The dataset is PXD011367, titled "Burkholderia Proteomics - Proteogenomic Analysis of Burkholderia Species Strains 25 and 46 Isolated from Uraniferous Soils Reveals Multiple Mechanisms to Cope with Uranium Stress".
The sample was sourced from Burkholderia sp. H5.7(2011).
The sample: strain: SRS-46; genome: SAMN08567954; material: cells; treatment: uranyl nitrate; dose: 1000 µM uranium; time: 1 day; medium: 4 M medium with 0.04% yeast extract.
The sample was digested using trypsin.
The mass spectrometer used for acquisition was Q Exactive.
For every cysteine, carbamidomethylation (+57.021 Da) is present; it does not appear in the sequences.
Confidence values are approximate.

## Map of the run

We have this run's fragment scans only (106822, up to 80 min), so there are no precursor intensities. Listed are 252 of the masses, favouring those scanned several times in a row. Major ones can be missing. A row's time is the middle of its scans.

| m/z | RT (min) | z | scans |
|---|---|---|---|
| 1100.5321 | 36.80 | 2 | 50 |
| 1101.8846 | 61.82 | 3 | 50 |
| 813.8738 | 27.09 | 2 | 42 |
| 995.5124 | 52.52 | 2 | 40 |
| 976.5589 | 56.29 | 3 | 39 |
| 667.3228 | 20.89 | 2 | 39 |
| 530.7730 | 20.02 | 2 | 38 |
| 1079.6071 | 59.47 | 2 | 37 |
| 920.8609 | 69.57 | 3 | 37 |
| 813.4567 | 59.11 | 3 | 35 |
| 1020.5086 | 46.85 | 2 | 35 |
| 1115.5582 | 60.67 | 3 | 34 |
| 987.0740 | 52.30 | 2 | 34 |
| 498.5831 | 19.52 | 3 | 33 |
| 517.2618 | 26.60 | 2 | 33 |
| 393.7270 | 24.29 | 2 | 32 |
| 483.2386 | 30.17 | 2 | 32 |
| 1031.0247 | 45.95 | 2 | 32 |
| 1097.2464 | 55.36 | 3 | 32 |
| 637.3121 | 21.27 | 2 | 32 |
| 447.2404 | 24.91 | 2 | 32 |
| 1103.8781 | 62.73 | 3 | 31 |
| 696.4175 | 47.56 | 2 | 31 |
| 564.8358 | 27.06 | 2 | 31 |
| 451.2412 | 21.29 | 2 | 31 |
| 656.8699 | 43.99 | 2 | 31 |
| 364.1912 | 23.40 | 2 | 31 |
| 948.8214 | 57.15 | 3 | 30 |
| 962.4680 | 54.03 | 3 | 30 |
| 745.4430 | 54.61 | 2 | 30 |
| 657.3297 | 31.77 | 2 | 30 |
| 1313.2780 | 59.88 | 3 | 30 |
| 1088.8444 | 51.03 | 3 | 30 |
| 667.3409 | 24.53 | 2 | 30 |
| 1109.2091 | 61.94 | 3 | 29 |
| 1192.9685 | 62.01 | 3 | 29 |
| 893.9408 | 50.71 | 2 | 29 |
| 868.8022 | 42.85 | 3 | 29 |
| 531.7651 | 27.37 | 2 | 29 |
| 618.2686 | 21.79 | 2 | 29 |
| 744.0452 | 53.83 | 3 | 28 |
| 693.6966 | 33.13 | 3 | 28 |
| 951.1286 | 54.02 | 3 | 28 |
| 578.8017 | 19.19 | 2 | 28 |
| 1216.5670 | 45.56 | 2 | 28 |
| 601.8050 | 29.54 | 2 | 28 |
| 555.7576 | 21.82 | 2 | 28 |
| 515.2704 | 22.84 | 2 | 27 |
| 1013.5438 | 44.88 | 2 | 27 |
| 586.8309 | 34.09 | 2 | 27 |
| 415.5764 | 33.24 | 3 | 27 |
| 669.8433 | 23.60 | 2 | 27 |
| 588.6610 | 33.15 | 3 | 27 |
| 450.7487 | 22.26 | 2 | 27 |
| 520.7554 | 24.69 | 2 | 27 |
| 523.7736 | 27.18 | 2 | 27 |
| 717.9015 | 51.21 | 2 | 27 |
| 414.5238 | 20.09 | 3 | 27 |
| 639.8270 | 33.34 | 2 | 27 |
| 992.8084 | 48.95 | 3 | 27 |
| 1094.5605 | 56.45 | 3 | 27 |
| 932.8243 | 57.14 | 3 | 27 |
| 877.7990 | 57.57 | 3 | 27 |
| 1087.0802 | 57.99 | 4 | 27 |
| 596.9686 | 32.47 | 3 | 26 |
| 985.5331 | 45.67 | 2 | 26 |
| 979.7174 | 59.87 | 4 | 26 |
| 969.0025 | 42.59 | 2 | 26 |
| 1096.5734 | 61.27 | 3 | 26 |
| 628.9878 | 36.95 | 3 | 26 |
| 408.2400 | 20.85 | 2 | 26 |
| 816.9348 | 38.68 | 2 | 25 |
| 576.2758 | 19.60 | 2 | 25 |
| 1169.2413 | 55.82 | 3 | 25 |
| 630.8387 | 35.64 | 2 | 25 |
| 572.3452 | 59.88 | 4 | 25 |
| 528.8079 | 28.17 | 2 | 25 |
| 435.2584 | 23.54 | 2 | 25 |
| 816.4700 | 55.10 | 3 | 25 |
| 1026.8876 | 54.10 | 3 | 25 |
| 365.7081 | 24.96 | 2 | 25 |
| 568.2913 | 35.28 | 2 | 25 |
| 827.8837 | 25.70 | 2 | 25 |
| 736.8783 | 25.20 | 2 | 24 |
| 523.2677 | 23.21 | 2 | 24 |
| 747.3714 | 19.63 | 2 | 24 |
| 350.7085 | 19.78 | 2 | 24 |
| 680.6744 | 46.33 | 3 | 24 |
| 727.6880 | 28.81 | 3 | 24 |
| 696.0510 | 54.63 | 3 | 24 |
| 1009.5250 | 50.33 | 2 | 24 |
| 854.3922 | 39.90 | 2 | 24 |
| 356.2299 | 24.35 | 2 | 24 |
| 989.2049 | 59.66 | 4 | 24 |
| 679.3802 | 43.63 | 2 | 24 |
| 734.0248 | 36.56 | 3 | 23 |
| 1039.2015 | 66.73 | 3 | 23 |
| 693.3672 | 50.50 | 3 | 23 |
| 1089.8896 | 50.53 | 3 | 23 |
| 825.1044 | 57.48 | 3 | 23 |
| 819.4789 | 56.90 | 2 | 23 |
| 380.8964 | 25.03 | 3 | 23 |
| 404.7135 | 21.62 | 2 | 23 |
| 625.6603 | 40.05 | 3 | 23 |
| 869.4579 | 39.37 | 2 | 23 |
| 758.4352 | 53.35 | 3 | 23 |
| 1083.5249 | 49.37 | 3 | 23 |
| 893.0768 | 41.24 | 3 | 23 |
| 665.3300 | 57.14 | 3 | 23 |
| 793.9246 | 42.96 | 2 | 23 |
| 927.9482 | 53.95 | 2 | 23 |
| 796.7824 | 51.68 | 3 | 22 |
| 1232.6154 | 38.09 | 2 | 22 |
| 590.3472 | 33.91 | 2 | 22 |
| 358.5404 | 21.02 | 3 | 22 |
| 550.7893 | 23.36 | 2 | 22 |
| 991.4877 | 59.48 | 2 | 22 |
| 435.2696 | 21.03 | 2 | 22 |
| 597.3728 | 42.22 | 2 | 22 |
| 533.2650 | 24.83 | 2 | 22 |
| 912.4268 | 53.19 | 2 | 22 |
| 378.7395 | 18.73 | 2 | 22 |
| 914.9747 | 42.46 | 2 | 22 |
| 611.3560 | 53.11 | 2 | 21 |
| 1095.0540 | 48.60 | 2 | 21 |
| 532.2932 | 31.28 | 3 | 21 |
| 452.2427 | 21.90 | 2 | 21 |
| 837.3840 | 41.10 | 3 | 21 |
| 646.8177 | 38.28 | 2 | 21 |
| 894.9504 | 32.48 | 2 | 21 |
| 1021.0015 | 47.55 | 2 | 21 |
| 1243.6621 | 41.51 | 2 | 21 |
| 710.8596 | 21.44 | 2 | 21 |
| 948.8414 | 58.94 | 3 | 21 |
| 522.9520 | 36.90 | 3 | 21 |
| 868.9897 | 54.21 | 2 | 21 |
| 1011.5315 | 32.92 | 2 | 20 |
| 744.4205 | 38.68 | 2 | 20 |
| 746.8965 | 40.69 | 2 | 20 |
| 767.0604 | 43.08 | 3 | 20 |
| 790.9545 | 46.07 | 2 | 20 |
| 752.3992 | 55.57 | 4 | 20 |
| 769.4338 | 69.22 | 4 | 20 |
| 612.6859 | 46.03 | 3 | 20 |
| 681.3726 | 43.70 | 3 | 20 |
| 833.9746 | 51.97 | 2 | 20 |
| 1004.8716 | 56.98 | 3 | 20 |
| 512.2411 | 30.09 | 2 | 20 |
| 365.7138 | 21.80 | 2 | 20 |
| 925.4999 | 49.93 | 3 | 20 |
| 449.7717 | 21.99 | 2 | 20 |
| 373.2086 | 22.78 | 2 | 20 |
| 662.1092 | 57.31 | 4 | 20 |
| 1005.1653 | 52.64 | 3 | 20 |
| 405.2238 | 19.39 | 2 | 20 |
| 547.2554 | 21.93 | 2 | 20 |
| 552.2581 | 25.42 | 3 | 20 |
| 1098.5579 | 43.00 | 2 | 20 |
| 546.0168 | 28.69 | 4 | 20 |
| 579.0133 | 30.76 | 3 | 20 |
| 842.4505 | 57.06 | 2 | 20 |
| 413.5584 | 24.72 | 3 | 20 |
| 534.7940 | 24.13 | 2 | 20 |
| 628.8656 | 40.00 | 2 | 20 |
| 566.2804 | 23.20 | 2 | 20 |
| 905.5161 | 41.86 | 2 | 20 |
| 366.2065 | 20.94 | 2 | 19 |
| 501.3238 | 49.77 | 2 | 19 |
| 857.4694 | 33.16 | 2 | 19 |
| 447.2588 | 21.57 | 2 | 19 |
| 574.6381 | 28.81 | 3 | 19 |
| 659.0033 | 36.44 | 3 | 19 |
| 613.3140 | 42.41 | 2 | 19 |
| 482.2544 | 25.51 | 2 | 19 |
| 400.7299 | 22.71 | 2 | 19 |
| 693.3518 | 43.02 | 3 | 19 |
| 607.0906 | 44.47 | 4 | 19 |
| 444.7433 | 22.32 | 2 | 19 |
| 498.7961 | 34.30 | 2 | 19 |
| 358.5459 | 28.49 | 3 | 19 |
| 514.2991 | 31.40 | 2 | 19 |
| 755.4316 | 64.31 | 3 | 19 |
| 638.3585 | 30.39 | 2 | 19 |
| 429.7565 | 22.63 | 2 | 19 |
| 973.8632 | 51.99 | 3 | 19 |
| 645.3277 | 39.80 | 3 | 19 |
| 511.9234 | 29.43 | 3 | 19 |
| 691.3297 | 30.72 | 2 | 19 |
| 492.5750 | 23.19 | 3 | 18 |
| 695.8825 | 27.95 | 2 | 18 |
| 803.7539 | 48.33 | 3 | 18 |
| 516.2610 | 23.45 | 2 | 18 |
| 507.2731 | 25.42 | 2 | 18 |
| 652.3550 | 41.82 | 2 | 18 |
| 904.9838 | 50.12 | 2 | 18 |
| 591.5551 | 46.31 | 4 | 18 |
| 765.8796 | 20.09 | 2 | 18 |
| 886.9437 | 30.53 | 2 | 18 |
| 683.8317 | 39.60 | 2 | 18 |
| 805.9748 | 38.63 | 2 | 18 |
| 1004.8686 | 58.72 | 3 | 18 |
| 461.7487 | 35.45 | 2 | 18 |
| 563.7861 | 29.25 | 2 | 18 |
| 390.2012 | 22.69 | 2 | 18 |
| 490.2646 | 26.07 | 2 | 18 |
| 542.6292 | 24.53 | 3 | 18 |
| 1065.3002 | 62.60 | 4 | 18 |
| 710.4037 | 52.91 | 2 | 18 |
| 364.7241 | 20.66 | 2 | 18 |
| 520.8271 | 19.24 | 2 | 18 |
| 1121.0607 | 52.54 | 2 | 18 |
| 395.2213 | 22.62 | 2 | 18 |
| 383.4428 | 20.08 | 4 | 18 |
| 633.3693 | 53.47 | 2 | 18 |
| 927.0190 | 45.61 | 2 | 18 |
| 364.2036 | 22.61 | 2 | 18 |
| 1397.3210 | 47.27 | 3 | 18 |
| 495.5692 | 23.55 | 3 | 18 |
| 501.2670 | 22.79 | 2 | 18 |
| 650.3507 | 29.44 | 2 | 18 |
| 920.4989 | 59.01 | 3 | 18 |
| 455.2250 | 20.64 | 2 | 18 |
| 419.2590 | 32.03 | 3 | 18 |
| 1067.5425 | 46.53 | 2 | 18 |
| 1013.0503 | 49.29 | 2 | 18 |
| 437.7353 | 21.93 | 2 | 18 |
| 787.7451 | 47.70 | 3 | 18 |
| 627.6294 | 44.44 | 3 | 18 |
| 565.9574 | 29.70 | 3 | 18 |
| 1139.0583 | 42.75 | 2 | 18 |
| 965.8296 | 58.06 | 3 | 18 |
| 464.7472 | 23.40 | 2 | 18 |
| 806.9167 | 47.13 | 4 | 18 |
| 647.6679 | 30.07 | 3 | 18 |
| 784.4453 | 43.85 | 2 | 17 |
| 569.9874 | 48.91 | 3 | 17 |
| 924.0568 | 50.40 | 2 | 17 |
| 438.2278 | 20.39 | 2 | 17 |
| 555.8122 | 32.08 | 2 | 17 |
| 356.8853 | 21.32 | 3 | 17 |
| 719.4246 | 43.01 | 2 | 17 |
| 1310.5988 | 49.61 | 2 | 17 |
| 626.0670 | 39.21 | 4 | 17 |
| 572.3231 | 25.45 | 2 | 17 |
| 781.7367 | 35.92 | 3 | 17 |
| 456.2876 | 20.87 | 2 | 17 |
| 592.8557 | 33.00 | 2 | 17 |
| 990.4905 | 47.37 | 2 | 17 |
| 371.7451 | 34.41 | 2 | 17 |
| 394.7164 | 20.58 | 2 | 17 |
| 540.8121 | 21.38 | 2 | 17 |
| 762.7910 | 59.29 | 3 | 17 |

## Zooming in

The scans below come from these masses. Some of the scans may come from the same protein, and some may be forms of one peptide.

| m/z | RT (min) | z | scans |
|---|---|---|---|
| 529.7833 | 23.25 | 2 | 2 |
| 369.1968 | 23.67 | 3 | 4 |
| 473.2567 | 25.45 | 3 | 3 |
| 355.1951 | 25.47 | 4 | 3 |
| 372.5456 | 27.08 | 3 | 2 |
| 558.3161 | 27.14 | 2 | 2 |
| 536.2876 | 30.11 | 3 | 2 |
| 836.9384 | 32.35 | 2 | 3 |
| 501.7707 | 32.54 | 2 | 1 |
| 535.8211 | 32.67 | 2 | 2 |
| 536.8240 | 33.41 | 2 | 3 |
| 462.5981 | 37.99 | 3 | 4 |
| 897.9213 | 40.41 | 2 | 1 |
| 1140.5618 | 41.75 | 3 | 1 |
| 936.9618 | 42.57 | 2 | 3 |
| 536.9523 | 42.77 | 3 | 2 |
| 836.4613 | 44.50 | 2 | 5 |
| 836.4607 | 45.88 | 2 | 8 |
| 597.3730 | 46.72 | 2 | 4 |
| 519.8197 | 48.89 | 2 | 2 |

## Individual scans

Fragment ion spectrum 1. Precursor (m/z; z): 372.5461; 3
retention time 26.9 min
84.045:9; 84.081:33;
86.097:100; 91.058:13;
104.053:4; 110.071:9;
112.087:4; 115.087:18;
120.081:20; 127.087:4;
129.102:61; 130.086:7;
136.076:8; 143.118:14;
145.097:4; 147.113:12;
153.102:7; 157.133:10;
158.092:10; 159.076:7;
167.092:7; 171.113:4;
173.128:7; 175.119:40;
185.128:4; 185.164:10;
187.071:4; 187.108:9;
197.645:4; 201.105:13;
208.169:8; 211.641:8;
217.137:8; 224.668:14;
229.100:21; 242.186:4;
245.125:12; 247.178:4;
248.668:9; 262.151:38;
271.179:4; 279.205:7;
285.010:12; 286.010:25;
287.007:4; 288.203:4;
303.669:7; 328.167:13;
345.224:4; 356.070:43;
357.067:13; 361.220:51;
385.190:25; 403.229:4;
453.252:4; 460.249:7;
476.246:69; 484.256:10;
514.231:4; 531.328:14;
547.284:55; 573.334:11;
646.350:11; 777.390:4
Best match: LKPMVADVSR (98%)
Identified fragments: 175.119 y1 +R | 262.151 y2 +S | 361.220 y3 +V | 476.246 y4 +D | 547.284 y5 +A | 646.350 y6 +V | 777.390 y7 +M | 242.186 b2 +LK | 158.092 y1-NH3 | 245.125 y2-NH3 | 453.252 b4-NH3 | 143.118 internal VA-CO | 159.076 internal AD-CO | 171.113 internal VA | 187.071 internal AD | 187.108 internal VS | 201.105 internal PM-CO | 229.100 internal PM | 328.167 internal PMV | 514.231 internal PMVAD | 84.081 imm. K-NH3 | 86.097 imm. L/I | 104.053 imm. M | 112.087 imm. R-NH3

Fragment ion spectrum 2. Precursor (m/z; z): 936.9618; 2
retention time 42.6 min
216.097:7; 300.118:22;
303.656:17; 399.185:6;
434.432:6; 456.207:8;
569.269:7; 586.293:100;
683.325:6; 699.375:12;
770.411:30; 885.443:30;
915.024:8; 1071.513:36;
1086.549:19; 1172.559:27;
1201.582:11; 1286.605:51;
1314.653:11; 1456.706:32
Best match: ESTVGINTWDALPENAR (99%)
Identified fragments: 586.293 y5 | 699.375 y6 +L | 770.411 y7 +A | 885.443 y8 +D | 1071.513 y9 +W | 1172.559 y10 +T | 1286.605 y11 +N | 1456.706 y13 +GI | 569.269 y5-NH3 | 300.118 b3-H2O | 399.185 b4-H2O | 456.207 b5-H2O | 683.325 b7-H2O | 216.097 internal NT

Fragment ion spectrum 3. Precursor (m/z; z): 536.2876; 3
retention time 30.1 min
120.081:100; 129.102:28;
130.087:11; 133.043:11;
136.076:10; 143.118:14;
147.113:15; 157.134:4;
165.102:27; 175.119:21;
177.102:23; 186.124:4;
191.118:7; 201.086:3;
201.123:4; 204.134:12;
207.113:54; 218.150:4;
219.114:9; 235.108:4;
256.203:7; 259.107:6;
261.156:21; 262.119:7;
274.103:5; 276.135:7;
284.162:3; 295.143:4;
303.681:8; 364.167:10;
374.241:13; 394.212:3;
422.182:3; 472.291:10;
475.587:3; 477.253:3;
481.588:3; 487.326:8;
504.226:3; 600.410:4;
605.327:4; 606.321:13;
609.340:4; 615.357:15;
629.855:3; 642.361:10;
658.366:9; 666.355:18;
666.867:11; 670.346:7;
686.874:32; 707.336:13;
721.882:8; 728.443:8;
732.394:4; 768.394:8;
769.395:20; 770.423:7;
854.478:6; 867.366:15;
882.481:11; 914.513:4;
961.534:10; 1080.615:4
Best match: FQGGHNAGHTLIIGGK (99%)
Identified fragments: 147.113 y1 +K | 204.134 y2 +G | 261.156 y3 +G | 374.241 y4 +I | 487.326 y5 +I | 600.410 y6 +L | 1080.615 y11 | 609.340 y12 2+ +H | 666.355 y14 2+ +GG | 276.135 b2 +FQ | 504.226 b10 2+ | 129.102 y1-H2O | 130.087 y1-NH3 | 186.124 y2-H2O | 259.107 b2-NH3 | 120.081 imm. F

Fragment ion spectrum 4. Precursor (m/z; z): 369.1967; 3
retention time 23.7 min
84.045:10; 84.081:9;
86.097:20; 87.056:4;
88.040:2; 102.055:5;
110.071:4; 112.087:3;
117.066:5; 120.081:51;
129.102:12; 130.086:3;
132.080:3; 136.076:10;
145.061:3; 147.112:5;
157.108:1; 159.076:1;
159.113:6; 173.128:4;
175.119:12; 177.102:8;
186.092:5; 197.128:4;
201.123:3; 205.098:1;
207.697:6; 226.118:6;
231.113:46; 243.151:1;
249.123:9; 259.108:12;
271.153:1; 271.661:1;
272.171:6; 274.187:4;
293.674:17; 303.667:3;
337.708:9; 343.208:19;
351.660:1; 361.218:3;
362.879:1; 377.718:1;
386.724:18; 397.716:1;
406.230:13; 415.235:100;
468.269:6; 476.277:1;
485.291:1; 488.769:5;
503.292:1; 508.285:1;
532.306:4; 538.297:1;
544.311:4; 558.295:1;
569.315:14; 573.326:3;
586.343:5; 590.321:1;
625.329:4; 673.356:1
Best match: EFGSVTGRPR (99%)
Identified fragments: 175.119 y1 +R | 272.171 y2 +P | 485.291 y4 +GR | 243.151 y4 2+ | 586.343 y5 +T | 293.674 y5 2+ | 343.208 y6 2+ +V | 386.724 y7 2+ +S | 415.235 y8 2+ +G | 488.769 y9 2+ +F | 157.108 y1-H2O | 468.269 y4-NH3 | 569.315 y5-NH3 | 377.718 y7-H2O 2+ | 406.230 y8-H2O 2+ | 259.108 b2-H2O | 102.055 a1 | 249.123 a2 | 117.066 internal GS-CO | 145.061 internal GS | 159.076 internal TG | 173.128 internal VT-CO | 177.102 internal FG-CO | 201.123 internal VT | 205.098 internal FG | 84.045 imm. E-H2O | 112.087 imm. R-NH3 | 120.081 imm. F

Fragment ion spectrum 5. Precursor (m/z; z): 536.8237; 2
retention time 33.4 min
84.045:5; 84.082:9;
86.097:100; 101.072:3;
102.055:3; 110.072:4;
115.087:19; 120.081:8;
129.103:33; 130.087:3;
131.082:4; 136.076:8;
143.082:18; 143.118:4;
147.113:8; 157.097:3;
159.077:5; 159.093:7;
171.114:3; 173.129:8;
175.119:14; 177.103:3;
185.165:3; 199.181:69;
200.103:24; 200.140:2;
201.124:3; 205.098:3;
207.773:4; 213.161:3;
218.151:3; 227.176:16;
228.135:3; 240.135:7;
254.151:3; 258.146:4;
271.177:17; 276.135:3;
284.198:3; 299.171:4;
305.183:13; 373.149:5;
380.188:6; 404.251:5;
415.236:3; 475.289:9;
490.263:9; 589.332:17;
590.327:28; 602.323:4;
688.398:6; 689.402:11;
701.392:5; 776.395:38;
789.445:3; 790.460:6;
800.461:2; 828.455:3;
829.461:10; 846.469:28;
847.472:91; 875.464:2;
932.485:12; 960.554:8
Best match: LIGTVVSVER (99%)
Identified fragments: 175.119 y1 +R | 490.263 y4 +SVE | 589.332 y5 +V | 688.398 y6 +V | 789.445 y7 +T | 846.469 y8 +G | 227.176 b2 +LI | 284.198 b3 +G | 828.455 y8-H2O | 199.181 a2 | 240.135 internal GTV-H2O | 258.146 internal GTV | 84.045 imm. E-H2O | 86.097 imm. L/I | 102.055 imm. E

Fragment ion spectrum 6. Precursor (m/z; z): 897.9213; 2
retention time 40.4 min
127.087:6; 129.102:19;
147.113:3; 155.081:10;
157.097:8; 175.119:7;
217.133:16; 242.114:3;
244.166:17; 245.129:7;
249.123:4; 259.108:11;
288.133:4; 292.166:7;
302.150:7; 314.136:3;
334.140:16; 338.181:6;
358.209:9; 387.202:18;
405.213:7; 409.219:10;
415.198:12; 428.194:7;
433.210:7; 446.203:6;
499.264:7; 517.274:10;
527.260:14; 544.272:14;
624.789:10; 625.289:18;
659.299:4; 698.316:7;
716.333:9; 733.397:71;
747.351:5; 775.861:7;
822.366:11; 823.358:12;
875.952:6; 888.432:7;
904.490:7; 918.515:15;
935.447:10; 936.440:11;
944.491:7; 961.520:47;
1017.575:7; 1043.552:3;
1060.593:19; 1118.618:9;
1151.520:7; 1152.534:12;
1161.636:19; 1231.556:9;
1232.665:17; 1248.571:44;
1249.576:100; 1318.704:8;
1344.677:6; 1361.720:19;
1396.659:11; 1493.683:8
Best match: VGSGPFPSELYDADNPK via the M+2 peak (99%)
Identified fragments: 147.113 y1 +K | 244.166 y2 +P | 358.209 y3 +N | 544.272 y5 +AD | 659.299 y6 +D | 822.366 y7 +Y | 935.447 y8 +L | 1151.520 y10 +SE | 1248.571 y11 +P | 624.789 y11 2+ | 157.097 b2 +VG | 1249.576 b12 | 527.260 b6-H2O | 1231.556 b12-H2O | 129.102 a2 | 242.114 internal SGP | 302.150 internal GPF | 314.136 internal PSE | 625.289 y11 2+ iso1

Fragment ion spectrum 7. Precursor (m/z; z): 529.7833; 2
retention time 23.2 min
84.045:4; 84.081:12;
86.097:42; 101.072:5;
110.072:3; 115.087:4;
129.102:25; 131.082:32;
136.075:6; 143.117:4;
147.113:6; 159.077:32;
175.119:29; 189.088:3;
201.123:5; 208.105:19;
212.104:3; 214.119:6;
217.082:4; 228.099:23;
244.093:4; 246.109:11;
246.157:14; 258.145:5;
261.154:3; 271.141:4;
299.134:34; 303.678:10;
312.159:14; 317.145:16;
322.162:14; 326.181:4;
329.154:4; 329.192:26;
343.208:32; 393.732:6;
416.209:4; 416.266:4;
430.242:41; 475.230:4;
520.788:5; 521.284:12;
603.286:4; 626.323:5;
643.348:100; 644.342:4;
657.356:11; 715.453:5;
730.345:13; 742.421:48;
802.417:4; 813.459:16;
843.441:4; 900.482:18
Best match: SASAVNVTPGR (99%)
Identified fragments: 175.119 y1 +R | 329.192 y3 +PG | 430.242 y4 +T | 643.348 y6 +NV | 742.421 y7 +V | 813.459 y8 +A | 900.482 y9 +S | 159.077 b2 +SA | 246.109 b3 +S | 317.145 b4 +A | 416.209 b5 +V | 626.323 y6-NH3 | 228.099 b3-H2O | 299.134 b4-H2O | 131.082 a2 | 201.123 internal VT | 214.119 internal VN | 258.145 internal SAV

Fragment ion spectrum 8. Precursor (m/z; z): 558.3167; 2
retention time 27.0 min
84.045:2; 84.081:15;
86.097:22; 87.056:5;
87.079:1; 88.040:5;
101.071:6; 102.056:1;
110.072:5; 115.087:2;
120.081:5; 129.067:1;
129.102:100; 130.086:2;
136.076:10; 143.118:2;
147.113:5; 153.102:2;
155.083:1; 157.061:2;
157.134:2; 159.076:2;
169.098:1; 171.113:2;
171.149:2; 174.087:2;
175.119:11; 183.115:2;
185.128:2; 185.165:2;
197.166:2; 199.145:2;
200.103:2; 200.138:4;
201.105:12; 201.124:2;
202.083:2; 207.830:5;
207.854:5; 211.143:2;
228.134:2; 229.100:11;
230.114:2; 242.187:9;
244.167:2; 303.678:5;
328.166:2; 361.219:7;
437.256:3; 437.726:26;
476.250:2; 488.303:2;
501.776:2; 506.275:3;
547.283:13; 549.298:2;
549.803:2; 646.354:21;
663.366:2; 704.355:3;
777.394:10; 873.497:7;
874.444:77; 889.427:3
Same neutral mass as scan 1, at another charge and at about the same time. The peaks in common include that scan's b2, y1, y3, y4, y5, y6 and y7.
Best match: LKPMVADVSR (99%)
Identified fragments: 175.119 y1 +R | 361.219 y3 +VS | 476.250 y4 +D | 547.283 y5 +A | 646.354 y6 +V | 777.394 y7 +M | 874.444 y8 +P | 437.726 y8 2+ | 501.776 y9 2+ +K | 242.187 b2 +LK | 549.803 parent-NH3 2+ | 143.118 internal VA-CO | 171.113 internal VA | 201.105 internal PM-CO | 229.100 internal PM | 84.081 imm. K-NH3 | 86.097 imm. L/I | 88.040 imm. D

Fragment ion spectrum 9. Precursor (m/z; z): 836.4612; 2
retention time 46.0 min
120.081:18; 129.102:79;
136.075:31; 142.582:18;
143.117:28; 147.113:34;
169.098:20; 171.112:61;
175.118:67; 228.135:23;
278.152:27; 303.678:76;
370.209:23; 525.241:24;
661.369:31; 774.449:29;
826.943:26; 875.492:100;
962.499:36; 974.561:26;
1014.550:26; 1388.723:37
Best match: VALGGDGQVTLGNIVMK (99%)
Identified fragments: 147.113 y1 +K | 278.152 y2 +M | 661.369 y6 | 774.449 y7 +L | 875.492 y8 +T | 974.561 y9 +V | 1388.723 y14 | 171.112 b2 +VA | 129.102 y1-H2O | 143.117 a2 | 228.135 internal QV

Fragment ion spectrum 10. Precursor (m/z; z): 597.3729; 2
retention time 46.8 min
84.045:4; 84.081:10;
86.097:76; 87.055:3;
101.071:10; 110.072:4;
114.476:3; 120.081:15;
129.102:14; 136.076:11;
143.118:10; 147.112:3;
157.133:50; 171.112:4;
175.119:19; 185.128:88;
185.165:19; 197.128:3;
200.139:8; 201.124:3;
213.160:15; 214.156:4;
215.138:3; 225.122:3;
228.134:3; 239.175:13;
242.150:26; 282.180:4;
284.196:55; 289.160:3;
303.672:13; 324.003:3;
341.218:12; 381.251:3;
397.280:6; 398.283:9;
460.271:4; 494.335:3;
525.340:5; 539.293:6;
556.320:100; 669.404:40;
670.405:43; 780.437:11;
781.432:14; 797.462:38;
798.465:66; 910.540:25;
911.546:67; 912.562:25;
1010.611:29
Best match: ALVLQLPGLNR (99%)
Identified fragments: 175.119 y1 +R | 289.160 y2 +N | 556.320 y5 +PGL | 669.404 y6 +L | 797.462 y7 +Q | 910.540 y8 +L | 185.128 b2 +AL | 284.196 b3 +V | 397.280 b4 +L | 525.340 b5 +Q | 539.293 y5-NH3 | 780.437 y7-NH3 | 157.133 a2 | 143.118 internal GL-CO | 171.112 internal GL | 185.165 internal LV-CO | 200.139 internal LN-CO | 213.160 internal LV | 214.156 internal LQ-CO | 228.134 internal LN | 242.150 internal LQ | 341.218 internal VLQ | 381.251 internal LPGL | 84.045 imm. Q-NH3 | 86.097 imm. L/I | 87.055 imm. N | 101.071 imm. Q

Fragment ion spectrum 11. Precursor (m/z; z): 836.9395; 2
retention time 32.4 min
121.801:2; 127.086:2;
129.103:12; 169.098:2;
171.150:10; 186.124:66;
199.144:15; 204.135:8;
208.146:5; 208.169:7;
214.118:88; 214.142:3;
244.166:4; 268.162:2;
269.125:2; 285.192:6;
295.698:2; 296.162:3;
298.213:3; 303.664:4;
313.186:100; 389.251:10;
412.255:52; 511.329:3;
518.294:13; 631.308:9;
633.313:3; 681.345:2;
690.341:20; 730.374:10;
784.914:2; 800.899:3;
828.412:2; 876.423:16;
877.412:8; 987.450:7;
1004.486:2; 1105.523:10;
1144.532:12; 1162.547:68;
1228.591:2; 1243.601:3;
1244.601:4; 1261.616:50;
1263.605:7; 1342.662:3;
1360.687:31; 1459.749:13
Best match: NVVVVGTQWGDEGKGK (99%)
Identified fragments: 204.135 y2 +GK | 389.251 y4 +GK | 518.294 y5 +E | 633.313 y6 +D | 690.341 y7 +G | 876.423 y8 +W | 1004.486 y9 +Q | 1105.523 y10 +T | 1162.547 y11 +G | 1261.616 y12 +V | 631.308 y12 2+ | 1360.687 y13 +V | 1459.749 y14 +V | 730.374 y14 2+ | 214.118 b2 +NV | 313.186 b3 +V | 412.255 b4 +V | 511.329 b5 +V | 129.103 y1-H2O | 987.450 y9-NH3 | 1144.532 y11-H2O | 1243.601 y12-H2O | 1244.601 y12-NH3 | 1342.662 y13-H2O | 296.162 b3-NH3 | 186.124 a2 | 285.192 a3 | 828.412 parent-NH3 2+ | 171.150 internal VV-CO | 199.144 internal VV | 298.213 internal VVV

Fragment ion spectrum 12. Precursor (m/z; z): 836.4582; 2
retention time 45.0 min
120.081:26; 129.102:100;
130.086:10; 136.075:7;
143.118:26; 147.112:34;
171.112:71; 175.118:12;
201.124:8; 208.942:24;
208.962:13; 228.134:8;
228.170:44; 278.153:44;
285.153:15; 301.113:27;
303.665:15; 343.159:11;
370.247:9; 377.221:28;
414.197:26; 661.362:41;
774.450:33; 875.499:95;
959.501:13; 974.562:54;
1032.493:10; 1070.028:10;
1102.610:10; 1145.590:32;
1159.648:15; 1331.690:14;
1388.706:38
The same precursor as scan 9. Shared peaks include scan 9's b2, y1, y2, y6, y7, y8, y9 and y14.
Best match: VALGGDGQVTLGNIVMK (99%)
Identified fragments: 147.112 y1 +K | 278.153 y2 +M | 377.221 y3 +V | 661.362 y6 +GNI | 774.450 y7 +L | 875.499 y8 +T | 974.562 y9 +V | 1102.610 y10 +Q | 1159.648 y11 +G | 1331.690 y13 +GD | 1388.706 y14 +G | 171.112 b2 +VA | 129.102 y1-H2O | 130.086 y1-NH3 | 143.118 a2 | 201.124 internal VT | 228.134 internal QV | 285.153 internal GQV | 301.113 internal DGQ | 343.159 internal LGGD

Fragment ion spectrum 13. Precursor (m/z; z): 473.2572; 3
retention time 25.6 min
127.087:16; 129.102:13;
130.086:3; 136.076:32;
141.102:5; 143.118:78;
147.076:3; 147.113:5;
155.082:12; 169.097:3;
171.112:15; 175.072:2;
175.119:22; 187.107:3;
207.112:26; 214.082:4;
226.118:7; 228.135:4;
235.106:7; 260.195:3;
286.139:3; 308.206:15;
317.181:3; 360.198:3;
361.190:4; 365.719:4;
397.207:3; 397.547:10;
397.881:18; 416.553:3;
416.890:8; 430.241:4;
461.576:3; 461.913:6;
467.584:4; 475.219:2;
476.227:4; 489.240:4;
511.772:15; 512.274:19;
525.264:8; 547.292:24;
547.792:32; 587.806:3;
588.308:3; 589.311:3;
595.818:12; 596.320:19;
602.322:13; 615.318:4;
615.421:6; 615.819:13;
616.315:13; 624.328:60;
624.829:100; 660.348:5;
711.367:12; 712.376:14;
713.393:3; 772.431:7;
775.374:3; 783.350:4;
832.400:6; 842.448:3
Best match: GIGPAYEDKVGRR (99%)
Identified fragments: 175.119 y1 +R | 308.206 y5 2+ | 365.719 y6 2+ +D | 430.241 y7 2+ +E | 511.772 y8 2+ +Y | 547.292 y9 2+ +A | 595.818 y10 2+ +P | 397.547 y10 3+ | 624.328 y11 2+ +G | 416.553 y11 3+ | 171.112 b2 +GI | 228.135 b3 +G | 842.448 y7-NH3 | 615.318 y11-H2O 2+ | 615.819 y11-NH3 2+ | 143.118 a2 | 467.584 parent-NH3 3+ | 127.087 internal GP-CO | 141.102 internal PA-CO | 155.082 internal GP | 169.097 internal PA | 207.112 internal AY-CO | 226.118 internal GPA | 235.106 internal AY | 136.076 imm. Y | 547.792 y9 2+ iso1

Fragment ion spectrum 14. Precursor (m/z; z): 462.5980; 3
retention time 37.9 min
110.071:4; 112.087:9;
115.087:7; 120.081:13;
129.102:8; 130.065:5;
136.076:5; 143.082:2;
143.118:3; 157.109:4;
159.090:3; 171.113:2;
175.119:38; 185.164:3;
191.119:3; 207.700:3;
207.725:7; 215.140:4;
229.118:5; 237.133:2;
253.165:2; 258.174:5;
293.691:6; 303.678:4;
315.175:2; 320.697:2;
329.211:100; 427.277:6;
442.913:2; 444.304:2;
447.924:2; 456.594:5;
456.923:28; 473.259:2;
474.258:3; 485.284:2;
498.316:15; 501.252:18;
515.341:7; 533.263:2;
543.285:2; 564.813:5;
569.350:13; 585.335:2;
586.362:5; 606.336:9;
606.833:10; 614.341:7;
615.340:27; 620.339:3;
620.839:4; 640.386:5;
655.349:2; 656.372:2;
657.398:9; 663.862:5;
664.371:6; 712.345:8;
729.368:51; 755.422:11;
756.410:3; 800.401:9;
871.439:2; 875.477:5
Best match: RTGWLDAAALRR (99%)
Identified fragments: 175.119 y1 +R | 444.304 y3 +LR | 515.341 y4 +A | 258.174 y4 2+ | 293.691 y5 2+ +A | 329.211 y6 2+ +A | 564.813 y10 2+ | 615.340 y11 2+ +T | 315.175 b3 +RTG | 501.252 b4 +W | 614.341 b5 +L | 729.368 b6 +D | 800.401 b7 +A | 871.439 b8 +A | 606.336 b11 2+ +ALR | 157.109 y1-H2O | 427.277 y3-NH3 | 498.316 y4-NH3 | 569.350 y5-NH3 | 640.386 y6-NH3 | 320.697 y6-NH3 2+ | 755.422 y7-NH3 | 606.833 y11-NH3 2+ | 712.345 b6-NH3 | 473.259 a4 | 456.594 parent-H2O 3+ | 456.923 parent-NH3 3+ | 115.087 internal AA-CO | 143.082 internal AA | 229.118 internal LD | 112.087 imm. R-NH3 | 159.090 imm. W

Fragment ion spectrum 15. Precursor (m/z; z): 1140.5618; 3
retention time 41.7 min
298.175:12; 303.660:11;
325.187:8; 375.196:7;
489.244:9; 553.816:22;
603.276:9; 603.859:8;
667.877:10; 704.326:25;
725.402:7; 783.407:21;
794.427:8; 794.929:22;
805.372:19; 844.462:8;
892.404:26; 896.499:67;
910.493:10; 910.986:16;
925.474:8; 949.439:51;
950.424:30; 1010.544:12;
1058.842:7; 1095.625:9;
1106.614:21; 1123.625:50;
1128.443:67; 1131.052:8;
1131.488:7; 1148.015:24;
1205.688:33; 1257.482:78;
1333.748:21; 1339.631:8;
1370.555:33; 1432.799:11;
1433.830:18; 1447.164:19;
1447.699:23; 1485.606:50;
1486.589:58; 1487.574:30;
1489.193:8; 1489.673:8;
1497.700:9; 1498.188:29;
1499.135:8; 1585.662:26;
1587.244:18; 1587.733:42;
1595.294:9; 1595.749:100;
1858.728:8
Best match: none found

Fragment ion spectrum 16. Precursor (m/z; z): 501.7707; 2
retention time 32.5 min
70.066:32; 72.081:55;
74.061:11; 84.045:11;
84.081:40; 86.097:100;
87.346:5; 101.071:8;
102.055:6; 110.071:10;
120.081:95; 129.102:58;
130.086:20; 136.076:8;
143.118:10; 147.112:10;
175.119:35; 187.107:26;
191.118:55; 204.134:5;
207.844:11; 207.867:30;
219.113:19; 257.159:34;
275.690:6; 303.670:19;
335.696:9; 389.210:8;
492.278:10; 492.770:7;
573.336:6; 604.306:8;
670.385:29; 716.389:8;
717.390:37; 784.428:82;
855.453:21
Best match: FAGGPALVDR (80%) or another sequence or form (20%)
Identified fragments: 175.119 y1 +R | 389.210 y3 +VD | 573.336 y5 +AL | 670.385 y6 +P | 335.696 y6 2+ | 784.428 y8 +GG | 855.453 y9 +A | 219.113 b2 +FA | 191.118 a2 | 492.770 parent-H2O 2+ | 70.066 imm. P | 72.081 imm. V | 86.097 imm. L/I | 120.081 imm. F

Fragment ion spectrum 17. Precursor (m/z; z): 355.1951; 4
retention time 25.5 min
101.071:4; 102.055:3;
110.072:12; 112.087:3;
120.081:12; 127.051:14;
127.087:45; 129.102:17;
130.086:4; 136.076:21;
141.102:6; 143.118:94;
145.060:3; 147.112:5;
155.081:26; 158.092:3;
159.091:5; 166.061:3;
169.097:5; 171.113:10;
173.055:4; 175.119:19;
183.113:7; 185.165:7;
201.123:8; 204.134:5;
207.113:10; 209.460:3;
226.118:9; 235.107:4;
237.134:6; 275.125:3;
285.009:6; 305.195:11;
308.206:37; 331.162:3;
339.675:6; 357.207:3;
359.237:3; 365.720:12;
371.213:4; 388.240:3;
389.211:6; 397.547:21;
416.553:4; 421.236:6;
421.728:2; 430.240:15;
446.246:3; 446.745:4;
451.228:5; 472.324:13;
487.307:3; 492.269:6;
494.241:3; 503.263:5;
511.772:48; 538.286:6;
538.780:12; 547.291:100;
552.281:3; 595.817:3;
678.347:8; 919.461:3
Same neutral mass as scan 13, at another charge and at about the same time. The peaks in common include that scan's y5 2+, y6 2+, y7 2+, y8 2+, y9 2+, y10 2+, y10 3+ and y11 3+.
Best match: GIGPAYEDKVGRR (99%)
Identified fragments: 175.119 y1 +R | 388.240 y3 +GR | 130.086 y3 3+ | 487.307 y4 +V | 308.206 y5 2+ +K | 365.720 y6 2+ +D | 430.240 y7 2+ +E | 511.772 y8 2+ +Y | 547.291 y9 2+ +A | 595.817 y10 2+ +P | 397.547 y10 3+ | 416.553 y11 3+ +G | 171.113 b2 +GI | 158.092 y1-NH3 | 371.213 y3-NH3 | 357.207 y6-NH3 2+ | 421.236 y7-H2O 2+ | 421.728 y7-NH3 2+ | 503.263 y8-NH3 2+ | 538.286 y9-H2O 2+ | 538.780 y9-NH3 2+ | 143.118 a2 | 127.087 internal GP-CO | 141.102 internal PA-CO | 155.081 internal GP | 169.097 internal PA | 207.113 internal AY-CO | 226.118 internal GPA | 235.107 internal AY | 102.055 imm. E | 112.087 imm. R-NH3 | 136.076 imm. Y

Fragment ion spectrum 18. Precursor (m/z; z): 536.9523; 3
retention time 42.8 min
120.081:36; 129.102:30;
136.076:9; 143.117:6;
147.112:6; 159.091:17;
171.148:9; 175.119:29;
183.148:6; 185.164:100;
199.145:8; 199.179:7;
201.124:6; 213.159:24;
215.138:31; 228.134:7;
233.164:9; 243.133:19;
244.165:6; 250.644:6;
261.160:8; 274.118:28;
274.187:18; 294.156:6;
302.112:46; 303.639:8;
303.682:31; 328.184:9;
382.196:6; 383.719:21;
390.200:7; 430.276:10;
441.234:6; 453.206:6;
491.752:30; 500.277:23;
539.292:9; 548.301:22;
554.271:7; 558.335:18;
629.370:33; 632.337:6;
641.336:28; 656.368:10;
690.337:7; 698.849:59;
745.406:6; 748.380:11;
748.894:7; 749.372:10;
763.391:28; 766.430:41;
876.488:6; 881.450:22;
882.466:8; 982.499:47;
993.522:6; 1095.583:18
Best match: IVDWLTDHAQGVVR (99%)
Identified fragments: 175.119 y1 +R | 274.187 y2 +V | 430.276 y4 +GV | 558.335 y5 +Q | 629.370 y6 +A | 766.430 y7 +H | 383.719 y7 2+ | 881.450 y8 +D | 441.234 y8 2+ | 982.499 y9 +T | 491.752 y9 2+ | 1095.583 y10 +L | 548.301 y10 2+ | 641.336 y11 2+ +W | 698.849 y12 2+ +D | 748.380 y13 2+ +V | 213.159 b2 +IV | 328.184 b3 +D | 539.292 y10-H2O 2+ | 632.337 y11-H2O 2+ | 690.337 y12-NH3 2+ | 185.164 a2 | 171.148 internal VV-CO | 199.145 internal VV | 215.138 internal LT | 274.118 internal DW-CO | 302.112 internal DW | 159.091 imm. W

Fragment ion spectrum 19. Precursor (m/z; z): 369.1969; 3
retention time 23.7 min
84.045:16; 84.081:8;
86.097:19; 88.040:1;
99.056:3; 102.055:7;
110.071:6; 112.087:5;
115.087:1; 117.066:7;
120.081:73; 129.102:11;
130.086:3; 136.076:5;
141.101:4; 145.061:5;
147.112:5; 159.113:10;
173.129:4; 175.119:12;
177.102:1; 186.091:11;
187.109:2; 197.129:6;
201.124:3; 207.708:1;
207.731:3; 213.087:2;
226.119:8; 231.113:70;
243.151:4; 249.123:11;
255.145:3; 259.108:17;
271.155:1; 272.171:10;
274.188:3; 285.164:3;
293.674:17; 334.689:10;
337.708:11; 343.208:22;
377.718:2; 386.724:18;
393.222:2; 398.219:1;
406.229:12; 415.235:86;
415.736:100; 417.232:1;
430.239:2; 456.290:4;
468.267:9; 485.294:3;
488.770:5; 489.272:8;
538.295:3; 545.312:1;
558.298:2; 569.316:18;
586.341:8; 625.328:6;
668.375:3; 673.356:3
Same precursor as scan 4 and at about the same time. The peaks in common include that scan's y4, y4 2+, y5, y5 2+, y6 2+, y7 2+, y8 2+ and y9 2+.
Best match: EFGSVTGRPR (99%)
Identified fragments: 175.119 y1 +R | 272.171 y2 +P | 485.294 y4 +GR | 243.151 y4 2+ | 586.341 y5 +T | 293.674 y5 2+ | 343.208 y6 2+ +V | 386.724 y7 2+ +S | 415.235 y8 2+ +G | 488.770 y9 2+ +F | 255.145 y2-NH3 | 468.267 y4-NH3 | 569.316 y5-NH3 | 285.164 y5-NH3 2+ | 377.718 y7-H2O 2+ | 406.229 y8-H2O 2+ | 259.108 b2-H2O | 102.055 a1 | 249.123 a2 | 117.066 internal GS-CO | 145.061 internal GS | 159.113 internal SV-CO | 173.129 internal VT-CO | 187.109 internal SV | 201.124 internal VT | 84.045 imm. E-H2O | 112.087 imm. R-NH3 | 120.081 imm. F

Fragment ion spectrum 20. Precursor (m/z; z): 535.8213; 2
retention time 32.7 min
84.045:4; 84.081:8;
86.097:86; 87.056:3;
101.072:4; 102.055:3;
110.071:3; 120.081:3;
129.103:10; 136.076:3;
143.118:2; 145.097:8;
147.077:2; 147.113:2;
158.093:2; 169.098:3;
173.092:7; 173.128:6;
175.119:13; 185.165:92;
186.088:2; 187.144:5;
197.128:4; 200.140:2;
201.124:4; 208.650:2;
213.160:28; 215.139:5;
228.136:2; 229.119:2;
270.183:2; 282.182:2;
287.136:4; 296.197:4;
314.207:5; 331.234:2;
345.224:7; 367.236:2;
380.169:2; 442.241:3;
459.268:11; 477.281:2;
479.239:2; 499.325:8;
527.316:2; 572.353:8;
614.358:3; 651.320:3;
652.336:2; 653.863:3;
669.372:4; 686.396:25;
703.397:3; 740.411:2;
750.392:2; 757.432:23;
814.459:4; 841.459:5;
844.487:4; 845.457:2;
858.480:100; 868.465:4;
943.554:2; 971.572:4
Best match: VITANLNGIR (99%)
Identified fragments: 175.119 y1 +R | 345.224 y3 +GI | 459.268 y4 +N | 572.353 y5 +L | 686.396 y6 +N | 757.432 y7 +A | 858.480 y8 +T | 971.572 y9 +I | 213.160 b2 +VI | 314.207 b3 +T | 158.093 y1-NH3 | 442.241 y4-NH3 | 669.372 y6-NH3 | 740.411 y7-NH3 | 841.459 y8-NH3 | 477.281 y9-H2O 2+ | 296.197 b3-H2O | 367.236 b4-H2O | 185.165 a2 | 145.097 internal TA-CO | 173.092 internal TA | 186.088 internal AN | 187.144 internal IT-CO | 197.128 internal IT-H2O | 200.140 internal NL-CO | 215.139 internal IT | 228.136 internal NL | 287.136 internal TAN | 86.097 imm. L/I | 87.056 imm. N

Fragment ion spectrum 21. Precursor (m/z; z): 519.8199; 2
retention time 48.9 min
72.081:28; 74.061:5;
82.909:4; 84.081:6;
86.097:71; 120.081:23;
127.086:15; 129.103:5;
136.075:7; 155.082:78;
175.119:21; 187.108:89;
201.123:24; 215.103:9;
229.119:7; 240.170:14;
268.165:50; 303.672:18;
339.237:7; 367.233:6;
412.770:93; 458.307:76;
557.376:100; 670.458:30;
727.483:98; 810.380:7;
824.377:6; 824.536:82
Best match: DVPGIVGLLR (99%)
Identified fragments: 175.119 y1 +R | 458.307 y4 +GLL | 557.376 y5 +V | 670.458 y6 +I | 727.483 y7 +G | 824.536 y8 +P | 412.770 y8 2+ | 215.103 b2 +DV | 187.108 a2 | 127.086 internal PG-CO | 155.082 internal PG | 268.165 internal PGI | 367.233 internal VPGI | 72.081 imm. V | 86.097 imm. L/I

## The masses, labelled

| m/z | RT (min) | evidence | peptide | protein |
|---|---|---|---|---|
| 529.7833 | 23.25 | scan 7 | SASAVNVTPGR | purA |
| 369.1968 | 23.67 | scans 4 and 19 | EFGSVTGRPR | purA |
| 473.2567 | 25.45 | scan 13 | GIGPAYEDKVGRR | purA |
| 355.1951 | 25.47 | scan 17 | GIGPAYEDKVGRR | purA |
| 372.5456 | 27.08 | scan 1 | LKPMVADVSR | purA |
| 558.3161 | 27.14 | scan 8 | LKPMVADVSR | purA |
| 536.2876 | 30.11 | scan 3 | FQGGHNAGHTLIIGGK | purA |
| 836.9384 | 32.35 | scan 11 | NVVVVGTQWGDEGKGK | purA |
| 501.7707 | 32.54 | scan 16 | FAGGPALVDR (uncertain) | PrnB (A0AAW3ML78), if the peptide is right |
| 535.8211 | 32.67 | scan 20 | VITANLNGIR | Exodeoxyribonuclease III (A0A103Z9C7) |
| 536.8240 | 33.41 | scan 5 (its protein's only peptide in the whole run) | LIGTVVSVER | DUF1326 domain-containing protein (A0AB74D8Y8) (rests on one peptide) |
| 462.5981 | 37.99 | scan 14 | RTGWLDAAALRR | purA |
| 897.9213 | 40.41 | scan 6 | VGSGPFPSELYDADNPK via the M+2 peak | purA |
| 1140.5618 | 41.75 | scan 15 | unknown | - |
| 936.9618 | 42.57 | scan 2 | ESTVGINTWDALPENAR | purA |
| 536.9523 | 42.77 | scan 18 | IVDWLTDHAQGVVR | purA |
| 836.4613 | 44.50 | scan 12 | VALGGDGQVTLGNIVMK | hslV |
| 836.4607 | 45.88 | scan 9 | VALGGDGQVTLGNIVMK | hslV |
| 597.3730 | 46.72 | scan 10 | ALVLQLPGLNR | PrnB (A0AAW3ML78) |
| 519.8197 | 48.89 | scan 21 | DVPGIVGLLR | PrnB (A0AAW3ML78) |

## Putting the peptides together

- Scans 1, 2, 3, 4, 6, 7, 8, 11, 13, 14, 17, 18 and 19: 10 peptides of Adenylosuccinate synthetase (purA, A0A102NDM5, Burkholderia ubonensis). These scans cover residues 2-58, 142-154, 207-216, 283-299, 314-335 and 397-413 of its 448 residues.
- Scans 10 and 21: 2 peptides of PrnB (WJ96_00505, A0AAW3ML78, Burkholderia ubonensis). These scans cover residues 28-38 and 41-50 of its 362 residues. Scan 16 may belong here too.